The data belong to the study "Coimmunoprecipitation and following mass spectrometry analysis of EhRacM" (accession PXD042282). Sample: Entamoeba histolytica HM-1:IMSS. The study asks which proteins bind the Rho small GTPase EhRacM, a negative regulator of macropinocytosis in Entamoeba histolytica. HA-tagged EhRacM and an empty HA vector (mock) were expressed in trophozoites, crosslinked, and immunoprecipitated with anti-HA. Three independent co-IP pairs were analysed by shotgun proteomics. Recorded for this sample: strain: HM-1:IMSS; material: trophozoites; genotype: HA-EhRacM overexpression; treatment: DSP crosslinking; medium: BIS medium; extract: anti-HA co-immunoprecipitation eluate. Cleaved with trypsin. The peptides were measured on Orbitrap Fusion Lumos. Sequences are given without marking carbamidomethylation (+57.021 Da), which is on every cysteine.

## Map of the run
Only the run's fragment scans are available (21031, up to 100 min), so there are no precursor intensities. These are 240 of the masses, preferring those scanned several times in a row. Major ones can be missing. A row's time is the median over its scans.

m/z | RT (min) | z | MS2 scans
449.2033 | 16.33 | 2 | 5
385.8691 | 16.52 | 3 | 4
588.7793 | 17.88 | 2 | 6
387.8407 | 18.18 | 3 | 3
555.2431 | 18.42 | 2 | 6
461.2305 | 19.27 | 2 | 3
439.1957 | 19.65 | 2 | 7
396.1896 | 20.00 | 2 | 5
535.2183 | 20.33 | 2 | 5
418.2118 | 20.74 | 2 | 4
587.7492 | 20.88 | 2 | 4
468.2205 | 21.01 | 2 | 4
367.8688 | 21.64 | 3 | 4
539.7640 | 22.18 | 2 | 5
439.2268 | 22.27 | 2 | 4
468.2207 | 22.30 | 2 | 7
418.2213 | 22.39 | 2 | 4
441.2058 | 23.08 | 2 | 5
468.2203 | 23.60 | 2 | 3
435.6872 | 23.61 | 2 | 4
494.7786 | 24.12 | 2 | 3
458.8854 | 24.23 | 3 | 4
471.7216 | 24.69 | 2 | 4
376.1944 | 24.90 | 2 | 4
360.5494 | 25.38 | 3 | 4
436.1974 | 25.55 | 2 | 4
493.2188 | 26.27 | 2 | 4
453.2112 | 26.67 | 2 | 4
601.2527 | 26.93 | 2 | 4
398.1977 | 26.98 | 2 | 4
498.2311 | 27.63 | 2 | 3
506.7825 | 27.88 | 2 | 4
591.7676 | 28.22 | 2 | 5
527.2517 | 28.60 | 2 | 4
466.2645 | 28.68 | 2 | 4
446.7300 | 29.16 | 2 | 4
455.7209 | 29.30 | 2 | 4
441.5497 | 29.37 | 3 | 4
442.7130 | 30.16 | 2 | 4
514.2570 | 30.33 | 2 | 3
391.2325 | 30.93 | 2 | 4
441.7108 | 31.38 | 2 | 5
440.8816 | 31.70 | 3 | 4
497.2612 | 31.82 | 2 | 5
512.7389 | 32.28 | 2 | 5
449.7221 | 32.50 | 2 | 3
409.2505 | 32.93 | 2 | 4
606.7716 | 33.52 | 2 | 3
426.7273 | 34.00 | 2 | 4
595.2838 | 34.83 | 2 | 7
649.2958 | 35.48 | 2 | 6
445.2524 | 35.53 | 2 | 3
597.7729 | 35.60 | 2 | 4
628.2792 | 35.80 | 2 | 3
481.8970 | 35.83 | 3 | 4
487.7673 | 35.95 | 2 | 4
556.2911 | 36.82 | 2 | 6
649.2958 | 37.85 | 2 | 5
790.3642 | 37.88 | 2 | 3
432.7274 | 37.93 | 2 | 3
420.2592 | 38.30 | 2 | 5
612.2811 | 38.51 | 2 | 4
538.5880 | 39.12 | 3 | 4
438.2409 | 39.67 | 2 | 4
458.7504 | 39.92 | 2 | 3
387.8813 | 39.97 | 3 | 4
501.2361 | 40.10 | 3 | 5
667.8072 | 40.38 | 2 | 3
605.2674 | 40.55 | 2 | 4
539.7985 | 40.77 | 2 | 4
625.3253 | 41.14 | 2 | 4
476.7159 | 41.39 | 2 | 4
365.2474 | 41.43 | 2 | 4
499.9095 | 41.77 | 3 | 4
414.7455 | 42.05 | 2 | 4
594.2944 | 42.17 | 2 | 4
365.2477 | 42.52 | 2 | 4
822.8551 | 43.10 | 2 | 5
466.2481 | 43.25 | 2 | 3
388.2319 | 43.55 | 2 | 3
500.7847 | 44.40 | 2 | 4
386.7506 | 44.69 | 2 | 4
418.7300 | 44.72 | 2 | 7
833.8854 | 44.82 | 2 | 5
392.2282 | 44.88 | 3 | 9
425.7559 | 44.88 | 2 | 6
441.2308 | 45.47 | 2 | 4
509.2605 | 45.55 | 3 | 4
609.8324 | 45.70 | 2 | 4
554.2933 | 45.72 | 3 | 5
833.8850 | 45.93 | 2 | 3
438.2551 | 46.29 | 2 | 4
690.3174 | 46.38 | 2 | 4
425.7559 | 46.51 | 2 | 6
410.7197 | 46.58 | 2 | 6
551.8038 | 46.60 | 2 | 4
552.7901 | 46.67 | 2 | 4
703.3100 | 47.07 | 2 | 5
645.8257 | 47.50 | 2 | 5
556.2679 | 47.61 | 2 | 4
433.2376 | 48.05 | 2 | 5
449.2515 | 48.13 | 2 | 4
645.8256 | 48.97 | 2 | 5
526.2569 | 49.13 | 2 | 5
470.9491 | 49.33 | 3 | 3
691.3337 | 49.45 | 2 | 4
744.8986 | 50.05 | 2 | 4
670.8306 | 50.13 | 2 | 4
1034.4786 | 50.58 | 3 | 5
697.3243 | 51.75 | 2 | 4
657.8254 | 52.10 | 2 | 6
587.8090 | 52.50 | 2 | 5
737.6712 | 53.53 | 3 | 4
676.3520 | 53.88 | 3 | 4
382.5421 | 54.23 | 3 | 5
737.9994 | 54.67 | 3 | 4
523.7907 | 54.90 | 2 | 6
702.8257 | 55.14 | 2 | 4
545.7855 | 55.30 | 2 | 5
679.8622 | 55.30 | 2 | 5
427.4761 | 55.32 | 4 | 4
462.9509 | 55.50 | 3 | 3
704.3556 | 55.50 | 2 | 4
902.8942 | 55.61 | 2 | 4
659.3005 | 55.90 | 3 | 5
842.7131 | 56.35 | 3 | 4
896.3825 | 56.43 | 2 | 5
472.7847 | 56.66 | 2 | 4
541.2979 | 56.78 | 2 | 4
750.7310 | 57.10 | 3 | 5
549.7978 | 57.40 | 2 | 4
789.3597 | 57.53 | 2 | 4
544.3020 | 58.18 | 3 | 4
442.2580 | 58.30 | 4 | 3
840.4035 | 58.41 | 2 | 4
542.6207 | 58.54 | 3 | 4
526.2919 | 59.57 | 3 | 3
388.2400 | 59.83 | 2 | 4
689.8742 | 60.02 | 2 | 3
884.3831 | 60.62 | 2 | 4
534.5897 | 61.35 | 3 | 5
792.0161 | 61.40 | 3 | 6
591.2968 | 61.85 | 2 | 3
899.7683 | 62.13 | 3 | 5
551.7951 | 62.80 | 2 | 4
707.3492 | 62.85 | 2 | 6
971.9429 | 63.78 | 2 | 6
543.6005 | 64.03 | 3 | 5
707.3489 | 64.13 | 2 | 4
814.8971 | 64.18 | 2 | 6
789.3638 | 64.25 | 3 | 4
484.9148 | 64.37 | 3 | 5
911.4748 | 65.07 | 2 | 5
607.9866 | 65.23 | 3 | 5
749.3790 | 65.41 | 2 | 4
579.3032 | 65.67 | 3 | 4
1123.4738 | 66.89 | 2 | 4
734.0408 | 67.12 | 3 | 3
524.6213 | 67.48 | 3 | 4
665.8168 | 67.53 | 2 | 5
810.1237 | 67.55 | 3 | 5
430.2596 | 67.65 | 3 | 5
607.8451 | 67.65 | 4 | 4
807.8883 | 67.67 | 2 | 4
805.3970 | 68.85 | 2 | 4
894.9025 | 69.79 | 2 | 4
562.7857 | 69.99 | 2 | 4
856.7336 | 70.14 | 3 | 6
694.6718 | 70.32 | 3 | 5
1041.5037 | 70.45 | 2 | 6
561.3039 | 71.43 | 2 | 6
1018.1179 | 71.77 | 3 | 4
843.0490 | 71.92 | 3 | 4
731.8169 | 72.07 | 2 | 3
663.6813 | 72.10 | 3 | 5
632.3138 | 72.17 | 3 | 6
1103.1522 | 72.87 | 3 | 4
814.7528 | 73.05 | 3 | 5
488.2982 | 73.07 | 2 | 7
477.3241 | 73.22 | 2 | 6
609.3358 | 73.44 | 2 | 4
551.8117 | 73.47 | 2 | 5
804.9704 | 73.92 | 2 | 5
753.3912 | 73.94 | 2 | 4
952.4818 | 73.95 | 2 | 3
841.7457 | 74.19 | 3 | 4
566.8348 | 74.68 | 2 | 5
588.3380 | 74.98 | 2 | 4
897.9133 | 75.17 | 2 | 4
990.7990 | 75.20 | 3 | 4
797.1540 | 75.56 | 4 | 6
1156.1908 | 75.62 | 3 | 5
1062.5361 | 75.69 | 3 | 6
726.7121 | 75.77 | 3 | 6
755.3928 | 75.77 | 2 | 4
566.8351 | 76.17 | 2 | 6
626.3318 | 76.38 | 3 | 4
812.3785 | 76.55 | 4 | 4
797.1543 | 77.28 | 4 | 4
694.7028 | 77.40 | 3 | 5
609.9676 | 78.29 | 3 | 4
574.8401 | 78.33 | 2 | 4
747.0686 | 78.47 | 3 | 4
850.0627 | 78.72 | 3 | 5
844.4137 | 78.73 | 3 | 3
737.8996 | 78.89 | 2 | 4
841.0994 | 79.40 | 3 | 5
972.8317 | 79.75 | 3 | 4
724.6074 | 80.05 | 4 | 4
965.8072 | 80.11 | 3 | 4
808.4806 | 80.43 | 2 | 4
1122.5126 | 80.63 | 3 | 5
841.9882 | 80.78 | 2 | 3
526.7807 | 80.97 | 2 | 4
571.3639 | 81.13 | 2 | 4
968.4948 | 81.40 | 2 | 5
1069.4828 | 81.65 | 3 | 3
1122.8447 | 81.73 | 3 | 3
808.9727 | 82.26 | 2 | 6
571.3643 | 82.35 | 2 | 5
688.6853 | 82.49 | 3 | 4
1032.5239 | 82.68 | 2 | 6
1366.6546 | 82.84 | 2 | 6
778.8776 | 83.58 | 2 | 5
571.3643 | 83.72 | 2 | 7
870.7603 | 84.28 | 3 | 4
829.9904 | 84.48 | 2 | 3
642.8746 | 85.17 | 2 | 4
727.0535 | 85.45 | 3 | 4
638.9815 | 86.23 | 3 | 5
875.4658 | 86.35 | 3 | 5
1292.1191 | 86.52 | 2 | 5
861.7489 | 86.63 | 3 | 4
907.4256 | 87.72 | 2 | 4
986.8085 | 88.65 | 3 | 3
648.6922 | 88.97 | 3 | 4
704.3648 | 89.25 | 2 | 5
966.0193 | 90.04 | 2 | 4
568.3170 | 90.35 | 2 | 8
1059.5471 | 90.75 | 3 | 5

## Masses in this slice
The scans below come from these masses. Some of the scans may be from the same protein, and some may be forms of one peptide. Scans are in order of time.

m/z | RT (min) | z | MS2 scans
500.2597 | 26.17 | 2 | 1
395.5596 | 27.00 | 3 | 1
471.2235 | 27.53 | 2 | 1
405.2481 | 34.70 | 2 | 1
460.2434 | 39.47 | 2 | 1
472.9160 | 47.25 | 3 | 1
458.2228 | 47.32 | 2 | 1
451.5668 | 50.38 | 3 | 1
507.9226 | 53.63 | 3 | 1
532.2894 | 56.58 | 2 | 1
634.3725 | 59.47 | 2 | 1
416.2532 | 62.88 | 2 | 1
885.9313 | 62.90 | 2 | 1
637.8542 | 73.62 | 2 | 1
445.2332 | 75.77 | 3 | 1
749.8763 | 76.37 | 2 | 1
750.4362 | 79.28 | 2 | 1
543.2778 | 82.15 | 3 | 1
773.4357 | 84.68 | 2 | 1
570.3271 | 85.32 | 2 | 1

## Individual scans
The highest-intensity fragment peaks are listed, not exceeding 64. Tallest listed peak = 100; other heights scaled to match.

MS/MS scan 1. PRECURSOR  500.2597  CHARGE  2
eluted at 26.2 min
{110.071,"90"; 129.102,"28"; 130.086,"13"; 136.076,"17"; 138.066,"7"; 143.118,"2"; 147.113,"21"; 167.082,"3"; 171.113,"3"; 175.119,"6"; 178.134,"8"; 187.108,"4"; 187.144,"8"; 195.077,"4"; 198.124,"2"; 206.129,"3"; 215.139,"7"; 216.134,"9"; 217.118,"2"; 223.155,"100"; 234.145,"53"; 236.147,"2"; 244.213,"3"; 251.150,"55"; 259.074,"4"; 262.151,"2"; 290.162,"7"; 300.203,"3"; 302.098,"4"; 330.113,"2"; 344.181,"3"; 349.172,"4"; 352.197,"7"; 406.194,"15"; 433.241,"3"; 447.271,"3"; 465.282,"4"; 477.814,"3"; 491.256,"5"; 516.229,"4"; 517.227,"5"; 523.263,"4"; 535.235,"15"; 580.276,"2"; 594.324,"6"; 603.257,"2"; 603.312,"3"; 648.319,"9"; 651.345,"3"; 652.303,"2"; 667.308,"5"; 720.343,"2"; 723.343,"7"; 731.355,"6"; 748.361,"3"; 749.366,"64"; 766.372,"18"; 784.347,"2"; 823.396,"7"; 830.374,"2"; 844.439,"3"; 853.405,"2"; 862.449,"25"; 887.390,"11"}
First choice: HITLEGDSK (0.99)
Source protein: Nucleoplasmin-like domain-containing protein (EHI_052040, C4M859)
Labelled peaks: y1 = 147.113 | y2 = 234.145 | y3 = 349.172 | y4 = 406.194 | y5 = 535.235 | y6 = 648.319 | y7 = 749.366 | y8 = 862.449 | b2 = 251.150 | b3 = 352.197 | b4 = 465.282 | b5 = 594.324 | b6 = 651.345 | b7 = 766.372 | b8 = 853.405 | y1-H2O = 129.102 | y1-NH3 = 130.086 | y2-H2O = 216.134 | y2-NH3 = 217.118 | y5-H2O = 517.227 | y7-H2O = 731.355 | y8-H2O = 844.439 | b4-H2O = 447.271 | b7-H2O = 748.361 | a2 = 223.155 | p-H2O++ = 491.256 | internal-IT-CO = 187.144 | internal-IT = 215.139 | internal-EGD = 302.098 | internal-TLE = 344.181 | immonium H = 110.071
Likely also present: LGYSM(ox)SAQK, 2+, precursor 500.74. Ions: b2 = 171.113 | y4 = 433.241 | y5 = 580.276 | y6 = 667.308 | y7 = 830.374 | y8 = 887.390

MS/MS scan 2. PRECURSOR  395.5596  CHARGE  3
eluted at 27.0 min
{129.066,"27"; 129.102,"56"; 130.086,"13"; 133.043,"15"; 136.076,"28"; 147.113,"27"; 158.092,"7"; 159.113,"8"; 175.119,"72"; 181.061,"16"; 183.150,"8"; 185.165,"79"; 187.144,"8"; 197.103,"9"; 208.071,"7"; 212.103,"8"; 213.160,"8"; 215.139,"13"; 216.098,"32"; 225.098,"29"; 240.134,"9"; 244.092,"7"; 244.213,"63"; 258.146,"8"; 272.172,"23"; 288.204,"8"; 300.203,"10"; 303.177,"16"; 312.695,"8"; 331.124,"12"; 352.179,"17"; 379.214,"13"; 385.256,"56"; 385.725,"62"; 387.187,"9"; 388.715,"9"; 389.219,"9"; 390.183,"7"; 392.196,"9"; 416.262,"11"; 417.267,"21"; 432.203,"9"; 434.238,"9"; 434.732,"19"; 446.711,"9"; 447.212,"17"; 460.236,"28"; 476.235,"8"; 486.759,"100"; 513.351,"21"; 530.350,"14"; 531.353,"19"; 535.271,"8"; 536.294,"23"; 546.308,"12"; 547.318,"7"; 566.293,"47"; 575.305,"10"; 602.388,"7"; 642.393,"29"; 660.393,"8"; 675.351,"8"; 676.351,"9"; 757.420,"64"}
First choice: LVSQDEKPIR (0.99)
Source protein: Protein SEY1 homolog 1 (EHI_012280, C4LTM1)
Labelled peaks: y1 = 175.119 | y2 = 288.204 | y3 = 385.256 | y4 = 513.351 | y5 = 642.393 | y6 = 757.420 | y6++ = 379.214 | y8++ = 486.759 | y9++ = 536.294 | b2 = 213.160 | y1-NH3 = 158.092 | y5-H2O++ = 312.695 | y7-H2O++ = 434.238 | y7-NH3++ = 434.732 | b7-NH3++ = 392.196 | a2 = 185.165 | internal-SQD = 331.124

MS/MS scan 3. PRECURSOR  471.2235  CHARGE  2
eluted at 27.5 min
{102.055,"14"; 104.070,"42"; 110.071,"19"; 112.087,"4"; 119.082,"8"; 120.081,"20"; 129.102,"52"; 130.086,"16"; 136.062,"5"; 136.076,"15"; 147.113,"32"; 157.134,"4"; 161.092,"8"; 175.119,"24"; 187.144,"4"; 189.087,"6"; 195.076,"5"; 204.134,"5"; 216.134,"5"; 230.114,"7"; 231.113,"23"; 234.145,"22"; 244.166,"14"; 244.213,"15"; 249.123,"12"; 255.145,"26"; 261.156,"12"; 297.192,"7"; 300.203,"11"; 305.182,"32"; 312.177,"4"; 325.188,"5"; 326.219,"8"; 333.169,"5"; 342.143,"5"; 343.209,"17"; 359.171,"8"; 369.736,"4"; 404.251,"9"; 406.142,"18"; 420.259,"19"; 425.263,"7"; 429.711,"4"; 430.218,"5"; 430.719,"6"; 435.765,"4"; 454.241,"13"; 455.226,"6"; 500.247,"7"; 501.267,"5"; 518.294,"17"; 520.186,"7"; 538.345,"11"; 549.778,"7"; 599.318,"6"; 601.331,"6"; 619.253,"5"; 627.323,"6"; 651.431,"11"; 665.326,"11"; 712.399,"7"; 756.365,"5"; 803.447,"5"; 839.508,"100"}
First choice: EFM(ox)NVASK (0.99)
Source protein: Protein SEY1 homolog 1 (EHI_012280, C4LTM1)
Labelled peaks: y1 = 147.113 | y2 = 234.145 | y3 = 305.182 | y4 = 404.251 | y5 = 518.294 | y6 = 665.326 | y6++ = 333.169 | y1-H2O = 129.102 | y1-NH3 = 130.086 | y2-H2O = 216.134 | y5-NH3 = 501.267 | y6-CH4SO = 601.331 | b3-H2O = 406.142 | b4-H2O = 520.186 | b5-H2O = 619.253 | a1 = 102.055 | a2 = 249.123 | immonium F = 120.081

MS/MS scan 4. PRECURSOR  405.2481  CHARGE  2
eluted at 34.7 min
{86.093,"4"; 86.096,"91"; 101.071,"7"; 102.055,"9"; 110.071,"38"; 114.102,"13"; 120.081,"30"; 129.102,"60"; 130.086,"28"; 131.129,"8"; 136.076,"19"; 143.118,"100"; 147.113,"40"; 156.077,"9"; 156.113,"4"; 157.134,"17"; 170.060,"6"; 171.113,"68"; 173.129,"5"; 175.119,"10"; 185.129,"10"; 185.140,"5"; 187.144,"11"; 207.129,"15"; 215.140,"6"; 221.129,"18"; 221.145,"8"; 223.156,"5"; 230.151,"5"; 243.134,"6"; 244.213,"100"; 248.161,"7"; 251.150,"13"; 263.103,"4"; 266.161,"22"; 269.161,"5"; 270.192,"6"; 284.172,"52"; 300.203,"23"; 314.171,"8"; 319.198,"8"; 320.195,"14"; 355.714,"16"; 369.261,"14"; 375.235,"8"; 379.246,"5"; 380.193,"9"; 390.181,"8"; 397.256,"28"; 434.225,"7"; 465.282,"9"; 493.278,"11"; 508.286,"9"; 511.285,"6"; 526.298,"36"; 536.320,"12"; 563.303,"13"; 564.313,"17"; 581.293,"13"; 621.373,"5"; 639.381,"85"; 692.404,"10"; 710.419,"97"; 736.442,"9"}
First choice: LGIELHK (0.80) or IGLELHK (0.15)
Source protein: DDE-1 domain-containing protein (EHI_035560, C4LXY6)
Labelled peaks under the best match: y1 = 147.113 | y2 = 284.172 | y3 = 397.256 | y4 = 526.298 | y5 = 639.381 | y5++ = 320.195 | b2 = 171.113 | y1-H2O = 129.102 | y1-NH3 = 130.086 | y2-H2O = 266.161 | y3-H2O = 379.246 | y4-H2O = 508.286 | y5-H2O = 621.373 | a2 = 143.118 | internal-IE-CO = 215.140 | internal-LH-CO = 223.156 | internal-IE = 243.134 | internal-LH = 251.150 | internal-ELH = 380.193 | internal-IELH = 493.278 | immonium L/I = 86.096 | immonium E = 102.055 | immonium H = 110.071

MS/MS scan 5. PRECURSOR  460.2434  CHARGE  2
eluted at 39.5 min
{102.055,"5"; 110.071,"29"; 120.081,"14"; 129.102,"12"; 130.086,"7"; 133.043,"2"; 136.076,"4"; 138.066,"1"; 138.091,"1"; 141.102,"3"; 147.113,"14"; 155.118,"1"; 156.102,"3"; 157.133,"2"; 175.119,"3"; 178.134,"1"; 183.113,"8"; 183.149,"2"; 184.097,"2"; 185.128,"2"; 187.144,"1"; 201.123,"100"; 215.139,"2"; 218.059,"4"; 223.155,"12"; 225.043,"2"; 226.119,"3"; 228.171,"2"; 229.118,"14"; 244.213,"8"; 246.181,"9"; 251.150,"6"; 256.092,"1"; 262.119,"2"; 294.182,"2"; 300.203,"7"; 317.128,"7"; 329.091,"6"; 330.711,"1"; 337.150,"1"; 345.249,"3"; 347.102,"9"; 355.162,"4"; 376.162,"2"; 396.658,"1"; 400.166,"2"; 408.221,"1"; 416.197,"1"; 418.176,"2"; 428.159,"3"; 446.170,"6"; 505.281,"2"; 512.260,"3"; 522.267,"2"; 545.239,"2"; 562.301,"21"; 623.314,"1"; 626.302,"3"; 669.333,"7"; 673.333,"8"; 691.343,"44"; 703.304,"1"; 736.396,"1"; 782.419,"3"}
First choice: HIFNNFK (0.99)
Source protein: Protein SEY1 homolog 1 (EHI_012280, C4LTM1)
Labelled peaks: y1 = 147.113 | y2 = 294.182 | y3 = 408.221 | y4 = 522.267 | y5 = 669.333 | y6 = 782.419 | b2 = 251.150 | b4 = 512.260 | b5 = 626.302 | y1-H2O = 129.102 | y1-NH3 = 130.086 | a2 = 223.155 | internal-FNN = 376.162 | immonium H = 110.071 | immonium F = 120.081
Likely also present: DLEGCVVK, 2+, precursor 460.23. Ions: b2 = 229.118 | y2 = 246.181 | y3 = 345.249 | y4 = 505.281 | y5 = 562.301 | y6 = 691.343

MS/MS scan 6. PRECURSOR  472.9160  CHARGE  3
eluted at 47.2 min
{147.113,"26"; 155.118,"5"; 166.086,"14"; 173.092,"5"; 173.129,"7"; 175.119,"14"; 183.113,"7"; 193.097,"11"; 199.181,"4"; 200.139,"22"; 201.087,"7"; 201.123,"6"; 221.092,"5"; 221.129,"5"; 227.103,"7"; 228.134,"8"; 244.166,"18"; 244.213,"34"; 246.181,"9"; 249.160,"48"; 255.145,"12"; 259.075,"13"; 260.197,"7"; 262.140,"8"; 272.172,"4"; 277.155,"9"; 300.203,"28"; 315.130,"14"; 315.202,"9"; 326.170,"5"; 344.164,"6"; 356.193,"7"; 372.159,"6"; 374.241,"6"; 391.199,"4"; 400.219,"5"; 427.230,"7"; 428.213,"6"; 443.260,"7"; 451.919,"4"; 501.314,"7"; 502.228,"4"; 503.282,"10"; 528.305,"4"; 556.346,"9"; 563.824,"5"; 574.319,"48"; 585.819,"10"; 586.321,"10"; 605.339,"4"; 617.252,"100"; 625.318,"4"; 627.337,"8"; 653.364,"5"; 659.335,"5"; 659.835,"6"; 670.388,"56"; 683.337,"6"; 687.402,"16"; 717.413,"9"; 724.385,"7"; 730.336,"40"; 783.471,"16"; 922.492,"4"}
First choice: TRDEDIIAENIK (0.99)
Source protein: Protein SEY1 homolog 1 (EHI_012280, C4LTM1)
Labelled peaks: y1 = 147.113 | y2 = 260.197 | y3 = 374.241 | y4 = 503.282 | y5 = 574.319 | y6 = 687.402 | b4 = 502.228 | b5 = 617.252 | b6 = 730.336 | internal-AE-CO = 173.092 | internal-NI-CO = 200.139 | internal-AE = 201.087 | internal-NI = 228.134 | internal-AEN = 315.130 | internal-IAEN = 428.213
Likely also present: YLNIQAPK, 2+, precursor 473.77. Ions: y2 = 244.166 | b2 = 277.155 | y3 = 315.202 | b3 = 391.199 | y4 = 443.260 | y5 = 556.346 | y6 = 670.388 | y7 = 783.471

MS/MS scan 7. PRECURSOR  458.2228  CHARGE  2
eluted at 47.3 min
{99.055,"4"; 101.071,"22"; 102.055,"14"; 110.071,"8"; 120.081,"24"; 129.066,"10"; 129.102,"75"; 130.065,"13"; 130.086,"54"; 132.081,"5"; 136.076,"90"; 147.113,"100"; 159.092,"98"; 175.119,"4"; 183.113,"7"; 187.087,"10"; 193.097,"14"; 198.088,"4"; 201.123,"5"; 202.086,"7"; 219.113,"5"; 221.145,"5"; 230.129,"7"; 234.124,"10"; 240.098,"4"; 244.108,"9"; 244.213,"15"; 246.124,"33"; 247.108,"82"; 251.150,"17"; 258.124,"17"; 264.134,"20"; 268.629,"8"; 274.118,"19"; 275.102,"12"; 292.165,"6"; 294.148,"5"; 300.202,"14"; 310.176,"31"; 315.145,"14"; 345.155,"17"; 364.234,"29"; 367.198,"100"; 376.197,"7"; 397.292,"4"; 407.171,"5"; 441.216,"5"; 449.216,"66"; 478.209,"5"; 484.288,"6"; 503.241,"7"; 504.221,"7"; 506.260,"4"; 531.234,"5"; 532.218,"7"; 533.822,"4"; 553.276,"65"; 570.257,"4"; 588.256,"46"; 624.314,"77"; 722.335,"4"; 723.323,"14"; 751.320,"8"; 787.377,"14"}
First choice: QYAWGYK (0.99)
Source protein: 60S ribosomal protein L37-A, putative (EHI_015320, C4M0X0)
Labelled peaks: y1 = 147.113 | y2 = 310.176 | y3 = 367.198 | y4 = 553.276 | y5 = 624.314 | y6 = 787.377 | y1-H2O = 129.102 | y1-NH3 = 130.086 | y2-H2O = 292.165 | y4-NH3++ = 268.629 | b2-H2O = 274.118 | b2-NH3 = 275.102 | b3-H2O = 345.155 | b4-H2O = 531.234 | b4-NH3 = 532.218 | b5-H2O = 588.256 | b6-H2O = 751.320 | a1 = 101.071 | a2 = 264.134 | p-H2O++ = 449.216 | internal-AW-CO = 230.129 | internal-WG = 244.108 | internal-AW = 258.124 | internal-AWG = 315.145 | internal-WGY = 407.171 | internal-YAWG = 478.209 | immonium Y = 136.076 | immonium W = 159.092

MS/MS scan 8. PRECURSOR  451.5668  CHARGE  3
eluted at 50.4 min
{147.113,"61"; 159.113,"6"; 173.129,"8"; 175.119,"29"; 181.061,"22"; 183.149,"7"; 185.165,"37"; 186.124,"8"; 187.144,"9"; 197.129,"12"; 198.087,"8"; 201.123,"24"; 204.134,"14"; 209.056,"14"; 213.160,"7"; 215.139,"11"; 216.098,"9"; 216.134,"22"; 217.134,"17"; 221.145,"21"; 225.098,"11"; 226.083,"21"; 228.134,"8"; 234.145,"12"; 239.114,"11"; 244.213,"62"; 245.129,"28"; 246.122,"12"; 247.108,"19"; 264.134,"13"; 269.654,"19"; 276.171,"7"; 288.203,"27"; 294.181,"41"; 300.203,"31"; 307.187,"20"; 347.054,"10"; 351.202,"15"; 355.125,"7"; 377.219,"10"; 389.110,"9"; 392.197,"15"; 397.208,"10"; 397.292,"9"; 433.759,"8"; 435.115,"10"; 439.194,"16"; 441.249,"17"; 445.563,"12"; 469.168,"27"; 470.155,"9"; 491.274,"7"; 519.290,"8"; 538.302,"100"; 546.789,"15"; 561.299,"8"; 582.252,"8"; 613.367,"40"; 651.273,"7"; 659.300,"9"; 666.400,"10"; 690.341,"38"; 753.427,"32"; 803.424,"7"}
First choice: QNEDLSKPFFK (0.99)
Source protein: Protein SEY1 homolog 1 (EHI_012280, C4LTM1)
Labelled peaks: y1 = 147.113 | y2 = 294.181 | y3 = 441.249 | y4 = 538.302 | y4++ = 269.654 | y5 = 666.400 | y6 = 753.427 | y6++ = 377.219 | y7++ = 433.759 | y8++ = 491.274 | y2-H2O = 276.171 | y9-H2O++ = 546.789 | b2-H2O = 225.098 | b2-NH3 = 226.083 | b3-NH3 = 355.125 | b4-H2O = 469.168 | b4-NH3 = 470.155 | b5-H2O = 582.252 | p-H2O+++ = 445.563 | internal-PFF = 392.197

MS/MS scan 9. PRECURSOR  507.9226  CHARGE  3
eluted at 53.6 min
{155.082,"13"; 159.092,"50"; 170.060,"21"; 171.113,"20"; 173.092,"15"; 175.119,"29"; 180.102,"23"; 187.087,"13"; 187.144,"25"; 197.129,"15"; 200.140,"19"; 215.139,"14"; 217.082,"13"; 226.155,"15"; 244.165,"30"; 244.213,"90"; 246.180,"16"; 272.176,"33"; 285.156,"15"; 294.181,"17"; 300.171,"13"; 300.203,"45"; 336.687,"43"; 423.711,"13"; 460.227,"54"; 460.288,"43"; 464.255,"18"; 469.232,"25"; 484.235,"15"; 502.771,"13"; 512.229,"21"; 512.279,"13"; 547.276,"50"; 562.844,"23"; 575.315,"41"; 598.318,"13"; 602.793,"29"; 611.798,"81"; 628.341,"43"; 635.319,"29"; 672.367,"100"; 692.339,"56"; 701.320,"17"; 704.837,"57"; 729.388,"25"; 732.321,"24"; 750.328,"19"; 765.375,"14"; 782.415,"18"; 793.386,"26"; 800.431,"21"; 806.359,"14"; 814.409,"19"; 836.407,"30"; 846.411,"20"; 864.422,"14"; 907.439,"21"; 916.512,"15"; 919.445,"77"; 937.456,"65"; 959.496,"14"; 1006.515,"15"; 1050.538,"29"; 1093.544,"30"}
First choice: IWESVARPECFK (0.99)
Source protein: Protein SEY1 homolog 1 (EHI_012280, C4LTM1)
Labelled peaks: y2 = 294.181 | y6 = 836.407 | y7 = 907.439 | y8 = 1006.515 | y9 = 1093.544 | y9++ = 547.276 | y10++ = 611.798 | y11++ = 704.837 | b2 = 300.171 | y10-H2O++ = 602.793 | b9-H2O = 1050.538 | a2 = 272.176 | immonium W = 159.092
Likely also present: KEDEFTVPDSVVR, 3+, precursor 507.59. Ions: y1 = 175.119 | y4 = 460.288 | y5 = 575.315 | y6 = 672.367 | b6 = 750.328

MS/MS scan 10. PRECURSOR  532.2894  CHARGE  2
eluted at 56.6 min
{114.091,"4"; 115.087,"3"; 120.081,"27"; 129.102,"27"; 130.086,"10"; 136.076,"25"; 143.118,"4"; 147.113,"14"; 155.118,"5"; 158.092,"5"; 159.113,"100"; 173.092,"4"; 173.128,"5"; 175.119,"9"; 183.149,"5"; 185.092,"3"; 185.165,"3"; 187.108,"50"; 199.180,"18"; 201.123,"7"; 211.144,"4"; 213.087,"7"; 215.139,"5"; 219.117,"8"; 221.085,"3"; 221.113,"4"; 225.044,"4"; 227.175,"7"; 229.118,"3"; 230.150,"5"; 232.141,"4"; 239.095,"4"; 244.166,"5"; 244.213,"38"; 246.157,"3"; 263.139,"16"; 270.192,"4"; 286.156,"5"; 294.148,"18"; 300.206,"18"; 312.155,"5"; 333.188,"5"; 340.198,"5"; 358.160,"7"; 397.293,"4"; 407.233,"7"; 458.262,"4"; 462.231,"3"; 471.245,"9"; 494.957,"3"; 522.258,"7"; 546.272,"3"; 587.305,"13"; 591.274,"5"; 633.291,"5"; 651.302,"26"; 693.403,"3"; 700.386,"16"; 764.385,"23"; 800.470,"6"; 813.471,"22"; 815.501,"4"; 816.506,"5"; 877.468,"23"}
First choice: SVLLEDIM(ox)K (0.99)
Source protein: Protein SEY1 homolog 1 (EHI_012280, C4LTM1)
Labelled peaks: y1 = 147.113 | y2 = 294.148 | y3 = 407.233 | y4 = 522.258 | y5 = 651.302 | y6 = 764.385 | y7 = 877.468 | b2 = 187.108 | y1-H2O = 129.102 | y1-NH3 = 130.086 | y2-CH4SO = 230.150 | y4-CH4SO = 458.262 | y5-CH4SO = 587.305 | y5-H2O = 633.291 | y6-CH4SO = 700.386 | y7-CH4SO = 813.471 | a2 = 159.113 | internal-LL-CO = 199.180 | internal-DI-CO = 201.123 | internal-LL = 227.175 | internal-DI = 229.118 | internal-LED = 358.160 | internal-LLED = 471.245

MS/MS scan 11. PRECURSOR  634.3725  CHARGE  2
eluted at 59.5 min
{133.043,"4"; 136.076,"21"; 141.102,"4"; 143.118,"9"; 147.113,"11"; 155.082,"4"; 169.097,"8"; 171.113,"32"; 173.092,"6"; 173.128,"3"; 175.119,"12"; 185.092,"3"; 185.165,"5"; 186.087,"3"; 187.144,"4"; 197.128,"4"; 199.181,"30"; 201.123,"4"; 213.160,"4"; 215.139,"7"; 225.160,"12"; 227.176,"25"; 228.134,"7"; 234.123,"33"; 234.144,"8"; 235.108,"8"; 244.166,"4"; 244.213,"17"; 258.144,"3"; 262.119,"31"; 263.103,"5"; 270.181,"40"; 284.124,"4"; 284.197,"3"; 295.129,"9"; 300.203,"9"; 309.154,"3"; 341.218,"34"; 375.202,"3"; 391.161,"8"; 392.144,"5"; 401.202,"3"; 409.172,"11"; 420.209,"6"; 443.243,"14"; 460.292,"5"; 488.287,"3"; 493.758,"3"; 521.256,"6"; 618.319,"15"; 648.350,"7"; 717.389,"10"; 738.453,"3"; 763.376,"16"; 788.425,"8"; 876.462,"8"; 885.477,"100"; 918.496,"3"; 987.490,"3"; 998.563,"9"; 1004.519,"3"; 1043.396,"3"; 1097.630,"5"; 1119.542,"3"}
First choice: VAVLPAVGSGIER (0.99)
Source protein: Non-canonical E2 ubiquitin-conjugating enzyme C-terminal domain-containing protein (EHI_039040, C4LZS5)
Labelled peaks: y1 = 175.119 | y6 = 618.319 | y7 = 717.389 | y8 = 788.425 | y9 = 885.477 | y9++ = 443.243 | y10 = 998.563 | y11 = 1097.630 | b2 = 171.113 | b3 = 270.181 | a2 = 143.118 | internal-AVG = 228.134 | internal-SGI = 258.144 | internal-AVL = 284.197

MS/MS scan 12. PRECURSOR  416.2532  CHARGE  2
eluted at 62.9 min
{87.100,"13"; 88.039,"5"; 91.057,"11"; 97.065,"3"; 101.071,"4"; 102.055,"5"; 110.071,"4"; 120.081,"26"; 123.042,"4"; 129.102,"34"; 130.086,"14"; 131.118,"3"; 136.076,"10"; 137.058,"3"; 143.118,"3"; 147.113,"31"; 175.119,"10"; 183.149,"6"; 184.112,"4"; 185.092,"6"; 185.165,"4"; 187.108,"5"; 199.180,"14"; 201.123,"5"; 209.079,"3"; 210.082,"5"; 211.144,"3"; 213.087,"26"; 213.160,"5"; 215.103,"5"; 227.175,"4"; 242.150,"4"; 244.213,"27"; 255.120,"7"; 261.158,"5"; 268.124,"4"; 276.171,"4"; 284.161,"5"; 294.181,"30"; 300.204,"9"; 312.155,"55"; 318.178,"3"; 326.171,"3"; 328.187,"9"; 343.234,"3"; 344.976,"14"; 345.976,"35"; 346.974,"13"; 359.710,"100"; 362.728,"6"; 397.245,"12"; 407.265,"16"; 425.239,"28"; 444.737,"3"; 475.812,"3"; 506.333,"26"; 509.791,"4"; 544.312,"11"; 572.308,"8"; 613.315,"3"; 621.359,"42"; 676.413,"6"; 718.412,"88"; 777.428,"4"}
First choice: IPDVLFK (0.99)
Source protein: Non-canonical E2 ubiquitin-conjugating enzyme C-terminal domain-containing protein (EHI_039040, C4LZS5)
Labelled peaks: y1 = 147.113 | y2 = 294.181 | y3 = 407.265 | y4 = 506.333 | y5 = 621.359 | y6 = 718.412 | y6++ = 359.710 | b2 = 211.144 | b3 = 326.171 | b4 = 425.239 | y1-H2O = 129.102 | y1-NH3 = 130.086 | y2-H2O = 276.171 | a2 = 183.149 | a4 = 397.245 | internal-PD-CO = 185.092 | internal-VL-CO = 185.165 | internal-DV-CO = 187.108 | internal-PD = 213.087 | internal-VL = 213.160 | internal-DV = 215.103 | internal-LF = 261.158 | internal-PDV = 312.155 | internal-DVL = 328.187 | internal-PDVLF = 572.308 | immonium D = 88.039 | immonium F = 120.081

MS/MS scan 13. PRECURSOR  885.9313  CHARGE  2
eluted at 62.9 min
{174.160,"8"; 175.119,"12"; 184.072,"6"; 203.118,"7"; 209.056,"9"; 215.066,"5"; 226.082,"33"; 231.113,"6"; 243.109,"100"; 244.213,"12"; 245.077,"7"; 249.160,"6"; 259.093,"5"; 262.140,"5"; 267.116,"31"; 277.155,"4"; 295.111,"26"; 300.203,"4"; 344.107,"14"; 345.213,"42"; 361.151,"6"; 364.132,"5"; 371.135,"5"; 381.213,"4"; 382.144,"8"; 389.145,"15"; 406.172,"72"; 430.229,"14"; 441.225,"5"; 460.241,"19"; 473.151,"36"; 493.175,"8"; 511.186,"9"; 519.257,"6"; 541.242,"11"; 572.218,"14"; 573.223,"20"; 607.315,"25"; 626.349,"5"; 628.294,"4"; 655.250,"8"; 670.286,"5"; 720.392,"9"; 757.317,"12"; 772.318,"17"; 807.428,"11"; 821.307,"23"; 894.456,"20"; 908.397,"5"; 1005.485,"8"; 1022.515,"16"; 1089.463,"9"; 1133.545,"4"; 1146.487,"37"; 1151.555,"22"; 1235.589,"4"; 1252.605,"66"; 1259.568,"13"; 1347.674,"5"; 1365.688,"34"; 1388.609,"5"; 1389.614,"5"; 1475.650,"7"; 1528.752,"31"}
First choice: NQYITEQSSLFDPTK (0.99)
Source protein: Protein SEY1 homolog 1 (EHI_012280, C4LTM1)
Labelled peaks: y3 = 345.213 | y4 = 460.241 | y6 = 720.392 | y7 = 807.428 | y8 = 894.456 | y9 = 1022.515 | y10 = 1151.555 | y11 = 1252.605 | y12 = 1365.688 | y13 = 1528.752 | b2 = 243.109 | b3 = 406.172 | b4 = 519.257 | y9-NH3 = 1005.485 | y10-H2O = 1133.545 | y11-NH3 = 1235.589 | y12-H2O = 1347.674 | b2-NH3 = 226.082 | b3-NH3 = 389.145 | internal-YI-CO = 249.160 | internal-YI = 277.155

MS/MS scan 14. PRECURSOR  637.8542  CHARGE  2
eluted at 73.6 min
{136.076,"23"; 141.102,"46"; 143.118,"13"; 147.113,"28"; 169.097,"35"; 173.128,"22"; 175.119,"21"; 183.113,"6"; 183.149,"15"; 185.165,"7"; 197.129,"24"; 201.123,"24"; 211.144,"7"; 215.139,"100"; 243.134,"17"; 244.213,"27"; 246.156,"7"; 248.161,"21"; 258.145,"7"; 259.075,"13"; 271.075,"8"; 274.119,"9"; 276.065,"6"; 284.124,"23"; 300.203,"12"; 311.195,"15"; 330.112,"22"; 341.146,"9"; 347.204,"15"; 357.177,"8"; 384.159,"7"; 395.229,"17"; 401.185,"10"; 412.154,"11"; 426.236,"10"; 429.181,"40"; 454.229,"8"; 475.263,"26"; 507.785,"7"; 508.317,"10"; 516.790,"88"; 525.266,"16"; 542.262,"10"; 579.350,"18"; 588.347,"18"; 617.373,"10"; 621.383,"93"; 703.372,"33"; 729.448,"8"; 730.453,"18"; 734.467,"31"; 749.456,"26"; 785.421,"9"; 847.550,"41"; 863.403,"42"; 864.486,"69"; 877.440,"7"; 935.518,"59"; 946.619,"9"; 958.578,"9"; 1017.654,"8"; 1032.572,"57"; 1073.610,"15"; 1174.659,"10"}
First choice: EIPADGLALFTK (0.99)
Source protein: Protein SEY1 homolog 1 (EHI_012280, C4LTM1)
Labelled peaks: y1 = 147.113 | y2 = 248.161 | y3 = 395.229 | y4 = 508.317 | y5 = 579.350 | y7 = 749.456 | y8 = 864.486 | y9 = 935.518 | y10 = 1032.572 | y10++ = 516.790 | b2 = 243.134 | y10-H2O++ = 507.785 | a2 = 215.139 | internal-PAD = 284.124 | internal-PADG = 341.146 | internal-ADGL = 357.177 | internal-PADGL = 454.229 | internal-PADGLA = 525.266

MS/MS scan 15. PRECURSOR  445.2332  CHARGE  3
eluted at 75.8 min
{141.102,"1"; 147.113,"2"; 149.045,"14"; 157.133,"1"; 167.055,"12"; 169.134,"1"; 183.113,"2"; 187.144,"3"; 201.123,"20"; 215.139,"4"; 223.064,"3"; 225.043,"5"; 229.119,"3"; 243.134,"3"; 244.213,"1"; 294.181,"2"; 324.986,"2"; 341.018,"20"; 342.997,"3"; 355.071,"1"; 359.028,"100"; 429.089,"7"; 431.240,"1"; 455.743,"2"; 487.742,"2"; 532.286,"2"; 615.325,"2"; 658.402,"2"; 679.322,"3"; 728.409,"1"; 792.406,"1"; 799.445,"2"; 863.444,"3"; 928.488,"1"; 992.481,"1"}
First choice: DLIEALM(ox)THFK (0.99)
Source protein: Protein SEY1 homolog 1 (EHI_012280, C4LTM1)
Labelled peaks: y1 = 147.113 | y2 = 294.181 | y3 = 431.240 | y4 = 532.286 | y5 = 679.322 | y6 = 792.406 | y7 = 863.444 | y8 = 992.481 | b2 = 229.119 | y5-CH4SO = 615.325 | y6-CH4SO = 728.409 | y7-CH4SO = 799.445 | y8-CH4SO = 928.488 | y8-H2O++ = 487.742 | a2 = 201.123

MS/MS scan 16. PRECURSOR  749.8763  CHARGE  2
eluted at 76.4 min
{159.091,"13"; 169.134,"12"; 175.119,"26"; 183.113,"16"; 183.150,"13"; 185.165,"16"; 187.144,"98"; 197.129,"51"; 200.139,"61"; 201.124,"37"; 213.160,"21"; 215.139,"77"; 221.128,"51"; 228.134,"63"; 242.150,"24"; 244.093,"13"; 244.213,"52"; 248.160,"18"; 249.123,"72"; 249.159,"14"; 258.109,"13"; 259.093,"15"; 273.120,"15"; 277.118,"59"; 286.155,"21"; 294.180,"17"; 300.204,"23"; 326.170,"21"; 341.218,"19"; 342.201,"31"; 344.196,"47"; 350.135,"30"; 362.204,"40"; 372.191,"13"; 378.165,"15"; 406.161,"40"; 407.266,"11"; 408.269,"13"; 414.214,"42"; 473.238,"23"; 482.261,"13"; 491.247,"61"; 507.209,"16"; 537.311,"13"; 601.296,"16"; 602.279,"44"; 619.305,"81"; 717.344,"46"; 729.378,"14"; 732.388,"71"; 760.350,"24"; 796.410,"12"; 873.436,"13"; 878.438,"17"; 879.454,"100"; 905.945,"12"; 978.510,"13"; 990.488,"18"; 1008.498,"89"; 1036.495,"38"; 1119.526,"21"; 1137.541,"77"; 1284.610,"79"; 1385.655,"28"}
First choice: ITFEEFIQENTK (0.99)
Source protein: Protein SEY1 homolog 1 (EHI_012280, C4LTM1)
Labelled peaks: y2 = 248.160 | y5 = 619.305 | y6 = 732.388 | y7 = 879.454 | y10 = 1284.610 | y11 = 1385.655 | b2 = 215.139 | b3 = 362.204 | b4 = 491.247 | b8 = 1008.498 | b9 = 1137.541 | y5-H2O = 601.296 | b2-H2O = 197.129 | b3-H2O = 344.196 | b4-H2O = 473.238 | b5-H2O = 602.279 | b8-H2O = 990.488 | b9-H2O = 1119.526 | a2 = 187.144 | internal-TF-CO = 221.128 | internal-IQ = 242.150 | internal-EN = 244.093 | internal-TF = 249.123 | internal-QE = 258.109 | internal-EE = 259.093 | internal-FE = 277.118 | internal-TFE = 378.165 | internal-FEE = 406.161 | internal-TFEE = 507.209

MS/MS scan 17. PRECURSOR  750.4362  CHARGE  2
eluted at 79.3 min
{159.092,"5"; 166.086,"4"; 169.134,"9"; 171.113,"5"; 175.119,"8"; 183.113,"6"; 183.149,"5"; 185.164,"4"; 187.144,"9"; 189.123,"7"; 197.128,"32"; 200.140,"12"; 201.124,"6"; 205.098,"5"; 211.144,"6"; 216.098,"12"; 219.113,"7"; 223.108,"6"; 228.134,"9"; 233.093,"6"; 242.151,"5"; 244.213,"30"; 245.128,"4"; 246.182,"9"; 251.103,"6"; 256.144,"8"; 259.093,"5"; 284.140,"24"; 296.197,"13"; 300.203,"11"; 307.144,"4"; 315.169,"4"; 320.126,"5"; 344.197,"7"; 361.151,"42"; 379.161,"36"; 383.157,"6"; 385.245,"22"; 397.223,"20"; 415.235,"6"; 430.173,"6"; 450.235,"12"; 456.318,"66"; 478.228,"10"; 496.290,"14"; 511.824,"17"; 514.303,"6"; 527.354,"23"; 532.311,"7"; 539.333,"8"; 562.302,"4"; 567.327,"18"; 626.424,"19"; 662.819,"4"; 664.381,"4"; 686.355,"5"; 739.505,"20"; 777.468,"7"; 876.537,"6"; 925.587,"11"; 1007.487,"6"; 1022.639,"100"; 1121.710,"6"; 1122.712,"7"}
First choice: YSQVPWIVAPIVK (0.99)
Source protein: Non-canonical E2 ubiquitin-conjugating enzyme C-terminal domain-containing protein (EHI_039040, C4LZS5)
Labelled peaks: y2 = 246.182 | y4 = 456.318 | y5 = 527.354 | y6 = 626.424 | y7 = 739.505 | y8 = 925.587 | y9 = 1022.639 | y9++ = 511.824 | y10 = 1121.710 | b2 = 251.103 | b3 = 379.161 | b4 = 478.228 | b2-H2O = 233.093 | b3-H2O = 361.151 | a2 = 223.108 | a4 = 450.235 | internal-VP-CO = 169.134 | internal-VA = 171.113 | internal-PI-CO = 183.149 | internal-VP = 197.128 | internal-QV-CO = 200.140 | internal-PI = 211.144 | internal-SQ = 216.098 | internal-QV = 228.134 | internal-PW-CO = 256.144 | internal-PW = 284.140 | internal-SQV = 315.169 | internal-PWI = 397.223 | internal-VPWI = 496.290 | internal-PWIVA = 567.327 | internal-PWIVAP = 664.381 | immonium W = 159.092 | y10 13C = 1122.712

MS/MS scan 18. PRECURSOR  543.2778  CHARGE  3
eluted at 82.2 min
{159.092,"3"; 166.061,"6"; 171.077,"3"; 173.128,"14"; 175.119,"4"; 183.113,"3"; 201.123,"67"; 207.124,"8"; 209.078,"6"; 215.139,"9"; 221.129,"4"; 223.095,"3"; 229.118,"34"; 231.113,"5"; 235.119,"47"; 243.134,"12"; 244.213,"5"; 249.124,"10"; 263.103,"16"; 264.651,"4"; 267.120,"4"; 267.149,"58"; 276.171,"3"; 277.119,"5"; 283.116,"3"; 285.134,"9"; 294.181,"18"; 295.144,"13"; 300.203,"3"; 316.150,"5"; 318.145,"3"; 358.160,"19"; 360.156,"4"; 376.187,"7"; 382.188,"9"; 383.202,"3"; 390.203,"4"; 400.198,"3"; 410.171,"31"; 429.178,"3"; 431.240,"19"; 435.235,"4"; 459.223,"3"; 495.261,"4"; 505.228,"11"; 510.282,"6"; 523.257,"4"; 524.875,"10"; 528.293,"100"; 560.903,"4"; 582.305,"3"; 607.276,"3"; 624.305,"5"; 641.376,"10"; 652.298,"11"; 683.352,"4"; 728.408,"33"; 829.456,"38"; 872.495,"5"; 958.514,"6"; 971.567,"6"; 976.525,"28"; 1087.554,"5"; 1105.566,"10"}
First choice: FFDLEFTSLPHFK (0.99)
Source protein: Protein SEY1 homolog 1 (EHI_012280, C4LTM1)
Labelled peaks: y2 = 294.181 | y3 = 431.240 | y4 = 528.293 | y4++ = 264.651 | y5 = 641.376 | y6 = 728.408 | y7 = 829.456 | y8 = 976.525 | y9 = 1105.566 | b2 = 295.144 | b3 = 410.171 | b4 = 523.257 | b5 = 652.298 | y2-H2O = 276.171 | y4-H2O = 510.282 | y8-H2O = 958.514 | y9-H2O = 1087.554 | a2 = 267.149 | a4 = 495.261 | a5 = 624.305 | internal-SL-CO = 173.128 | internal-SL-H2O = 183.113 | internal-SL = 201.123 | internal-PH-CO = 207.124 | internal-LE-CO = 215.139 | internal-FT-CO = 221.129 | internal-DL = 229.118 | internal-FT-H2O = 231.113 | internal-PH = 235.119 | internal-LE = 243.134 | internal-FT = 249.124 | internal-FD = 263.103 | internal-EF = 277.119 | internal-HF = 285.134 | internal-DLE = 358.160 | internal-FDL = 376.187 | internal-PHF = 382.188 | internal-LEF = 390.203 | internal-SLPH = 435.235 | internal-FDLE = 505.228

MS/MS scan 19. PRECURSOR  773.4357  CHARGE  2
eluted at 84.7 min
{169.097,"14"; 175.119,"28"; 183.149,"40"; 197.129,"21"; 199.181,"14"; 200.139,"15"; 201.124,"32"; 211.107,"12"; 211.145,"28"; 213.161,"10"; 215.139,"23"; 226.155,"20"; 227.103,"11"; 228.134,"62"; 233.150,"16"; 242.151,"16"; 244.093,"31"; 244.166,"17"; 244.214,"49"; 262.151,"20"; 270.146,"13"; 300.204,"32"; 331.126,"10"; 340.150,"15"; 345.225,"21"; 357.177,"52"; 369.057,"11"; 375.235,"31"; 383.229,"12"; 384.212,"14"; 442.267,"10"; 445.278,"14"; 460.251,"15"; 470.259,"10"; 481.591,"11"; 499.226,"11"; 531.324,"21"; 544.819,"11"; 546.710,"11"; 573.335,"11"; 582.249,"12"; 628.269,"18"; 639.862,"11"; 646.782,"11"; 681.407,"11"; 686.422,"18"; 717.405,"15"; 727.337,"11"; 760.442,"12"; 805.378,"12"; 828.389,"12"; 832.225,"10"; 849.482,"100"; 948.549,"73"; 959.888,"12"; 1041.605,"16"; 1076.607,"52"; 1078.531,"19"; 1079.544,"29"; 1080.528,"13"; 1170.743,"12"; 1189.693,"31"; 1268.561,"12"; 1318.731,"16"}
First choice: LNELQVYIIDAVR (0.99)
Source protein: Protein SEY1 homolog 1 (EHI_012280, C4LTM1)
Labelled peaks: y1 = 175.119 | y3 = 345.225 | y4 = 460.251 | y5 = 573.335 | y6 = 686.422 | y7 = 849.482 | y8 = 948.549 | y9 = 1076.607 | y10 = 1189.693 | y11 = 1318.731 | b2 = 228.134 | b3 = 357.177 | b4 = 470.259 | b2-NH3 = 211.107 | b3-NH3 = 340.150 | a2 = 200.139 | a4 = 442.267
Likely also present: HDVFEVTSENYNILLTALNK, 3+, precursor 774.07. Ions: y4 = 445.278 | b4 = 499.226 | b5 = 628.269 | b6 = 727.337 | b7 = 828.389

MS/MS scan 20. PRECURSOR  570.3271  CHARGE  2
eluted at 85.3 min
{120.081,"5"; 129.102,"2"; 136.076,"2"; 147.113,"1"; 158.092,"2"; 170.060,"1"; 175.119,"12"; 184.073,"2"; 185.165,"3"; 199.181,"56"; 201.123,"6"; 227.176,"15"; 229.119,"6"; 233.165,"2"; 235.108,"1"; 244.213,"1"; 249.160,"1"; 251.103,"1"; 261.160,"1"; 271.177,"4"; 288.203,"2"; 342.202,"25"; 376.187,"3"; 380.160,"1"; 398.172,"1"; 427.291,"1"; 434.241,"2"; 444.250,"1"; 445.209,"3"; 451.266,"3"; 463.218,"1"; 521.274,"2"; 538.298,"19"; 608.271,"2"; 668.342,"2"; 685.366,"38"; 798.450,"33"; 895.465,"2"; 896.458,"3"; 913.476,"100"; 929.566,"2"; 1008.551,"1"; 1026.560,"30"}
First choice: ILDLFSYIR (0.99)
Source protein: Protein SEY1 homolog 1 (EHI_012280, C4LTM1)
Labelled peaks: y1 = 175.119 | y2 = 288.203 | y3 = 451.266 | y4 = 538.298 | y5 = 685.366 | y6 = 798.450 | y7 = 913.476 | y8 = 1026.560 | b2 = 227.176 | b3 = 342.202 | y1-NH3 = 158.092 | y2-NH3 = 271.177 | y3-NH3 = 434.241 | y4-NH3 = 521.274 | y5-NH3 = 668.342 | y7-H2O = 895.465 | y7-NH3 = 896.458 | y8-H2O = 1008.551 | a2 = 199.181 | internal-LD-CO = 201.123 | internal-LD = 229.119 | internal-LF-CO = 233.165 | internal-FS = 235.108 | internal-SY = 251.103 | internal-LF = 261.160 | internal-DLF = 376.187 | internal-FSY-H2O = 380.160 | internal-FSY = 398.172 | internal-DLFS = 463.218 | immonium F = 120.081 | immonium Y = 136.076

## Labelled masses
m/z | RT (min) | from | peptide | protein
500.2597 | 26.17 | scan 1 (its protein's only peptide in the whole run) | HITLEGDSK | Nucleoplasmin-like domain-containing protein (C4M859) (rests on one peptide)
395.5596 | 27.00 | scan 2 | LVSQDEKPIR | EHI_012280
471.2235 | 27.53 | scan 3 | EFM(ox)NVASK | EHI_012280
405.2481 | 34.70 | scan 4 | LGIELHK (I or L uncertain) | DDE-1 domain-containing protein (C4LXY6)
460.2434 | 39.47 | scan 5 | HIFNNFK | EHI_012280
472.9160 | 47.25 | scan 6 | TRDEDIIAENIK | EHI_012280
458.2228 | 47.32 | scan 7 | QYAWGYK | 60S ribosomal protein L37-A, putative (C4M0X0)
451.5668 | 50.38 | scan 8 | QNEDLSKPFFK | EHI_012280
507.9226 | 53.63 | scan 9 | IWESVARPECFK | EHI_012280
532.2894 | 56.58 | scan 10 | SVLLEDIM(ox)K | EHI_012280
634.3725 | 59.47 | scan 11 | VAVLPAVGSGIER | Non-canonical E2 ubiquitin-conjugating enzyme C-terminal domain-containing protein (C4LZS5)
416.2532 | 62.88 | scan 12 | IPDVLFK | Non-canonical E2 ubiquitin-conjugating enzyme C-terminal domain-containing protein (C4LZS5)
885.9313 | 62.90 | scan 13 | NQYITEQSSLFDPTK | EHI_012280
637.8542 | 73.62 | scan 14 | EIPADGLALFTK | EHI_012280
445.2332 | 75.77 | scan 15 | DLIEALM(ox)THFK | EHI_012280
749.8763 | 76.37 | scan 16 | ITFEEFIQENTK | EHI_012280
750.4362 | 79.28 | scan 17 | YSQVPWIVAPIVK | Non-canonical E2 ubiquitin-conjugating enzyme C-terminal domain-containing protein (C4LZS5)
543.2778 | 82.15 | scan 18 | FFDLEFTSLPHFK | EHI_012280
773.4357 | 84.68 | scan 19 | LNELQVYIIDAVR | EHI_012280
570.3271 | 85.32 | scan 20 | ILDLFSYIR | EHI_012280

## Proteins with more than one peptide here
- Scans 2, 3, 5, 6, 8, 9, 10, 13, 14, 15, 16, 18, 19 and 20: 14 peptides of Protein SEY1 homolog 1 (EHI_012280, C4LTM1). These scans cover residues 45-56, 107-118, 271-291, 298-310, 343-354, 406-412, 425-432, 481-495, 551-561, 621-633, 668-678, 686-694 and 900-909 of its 959 residues.
- Scans 11, 12 and 17: 3 peptides of Non-canonical E2 ubiquitin-conjugating enzyme C-terminal domain-containing protein (EHI_039040, C4LZS5). These scans cover residues 56-62, 243-255 and 425-437 of its 523 residues.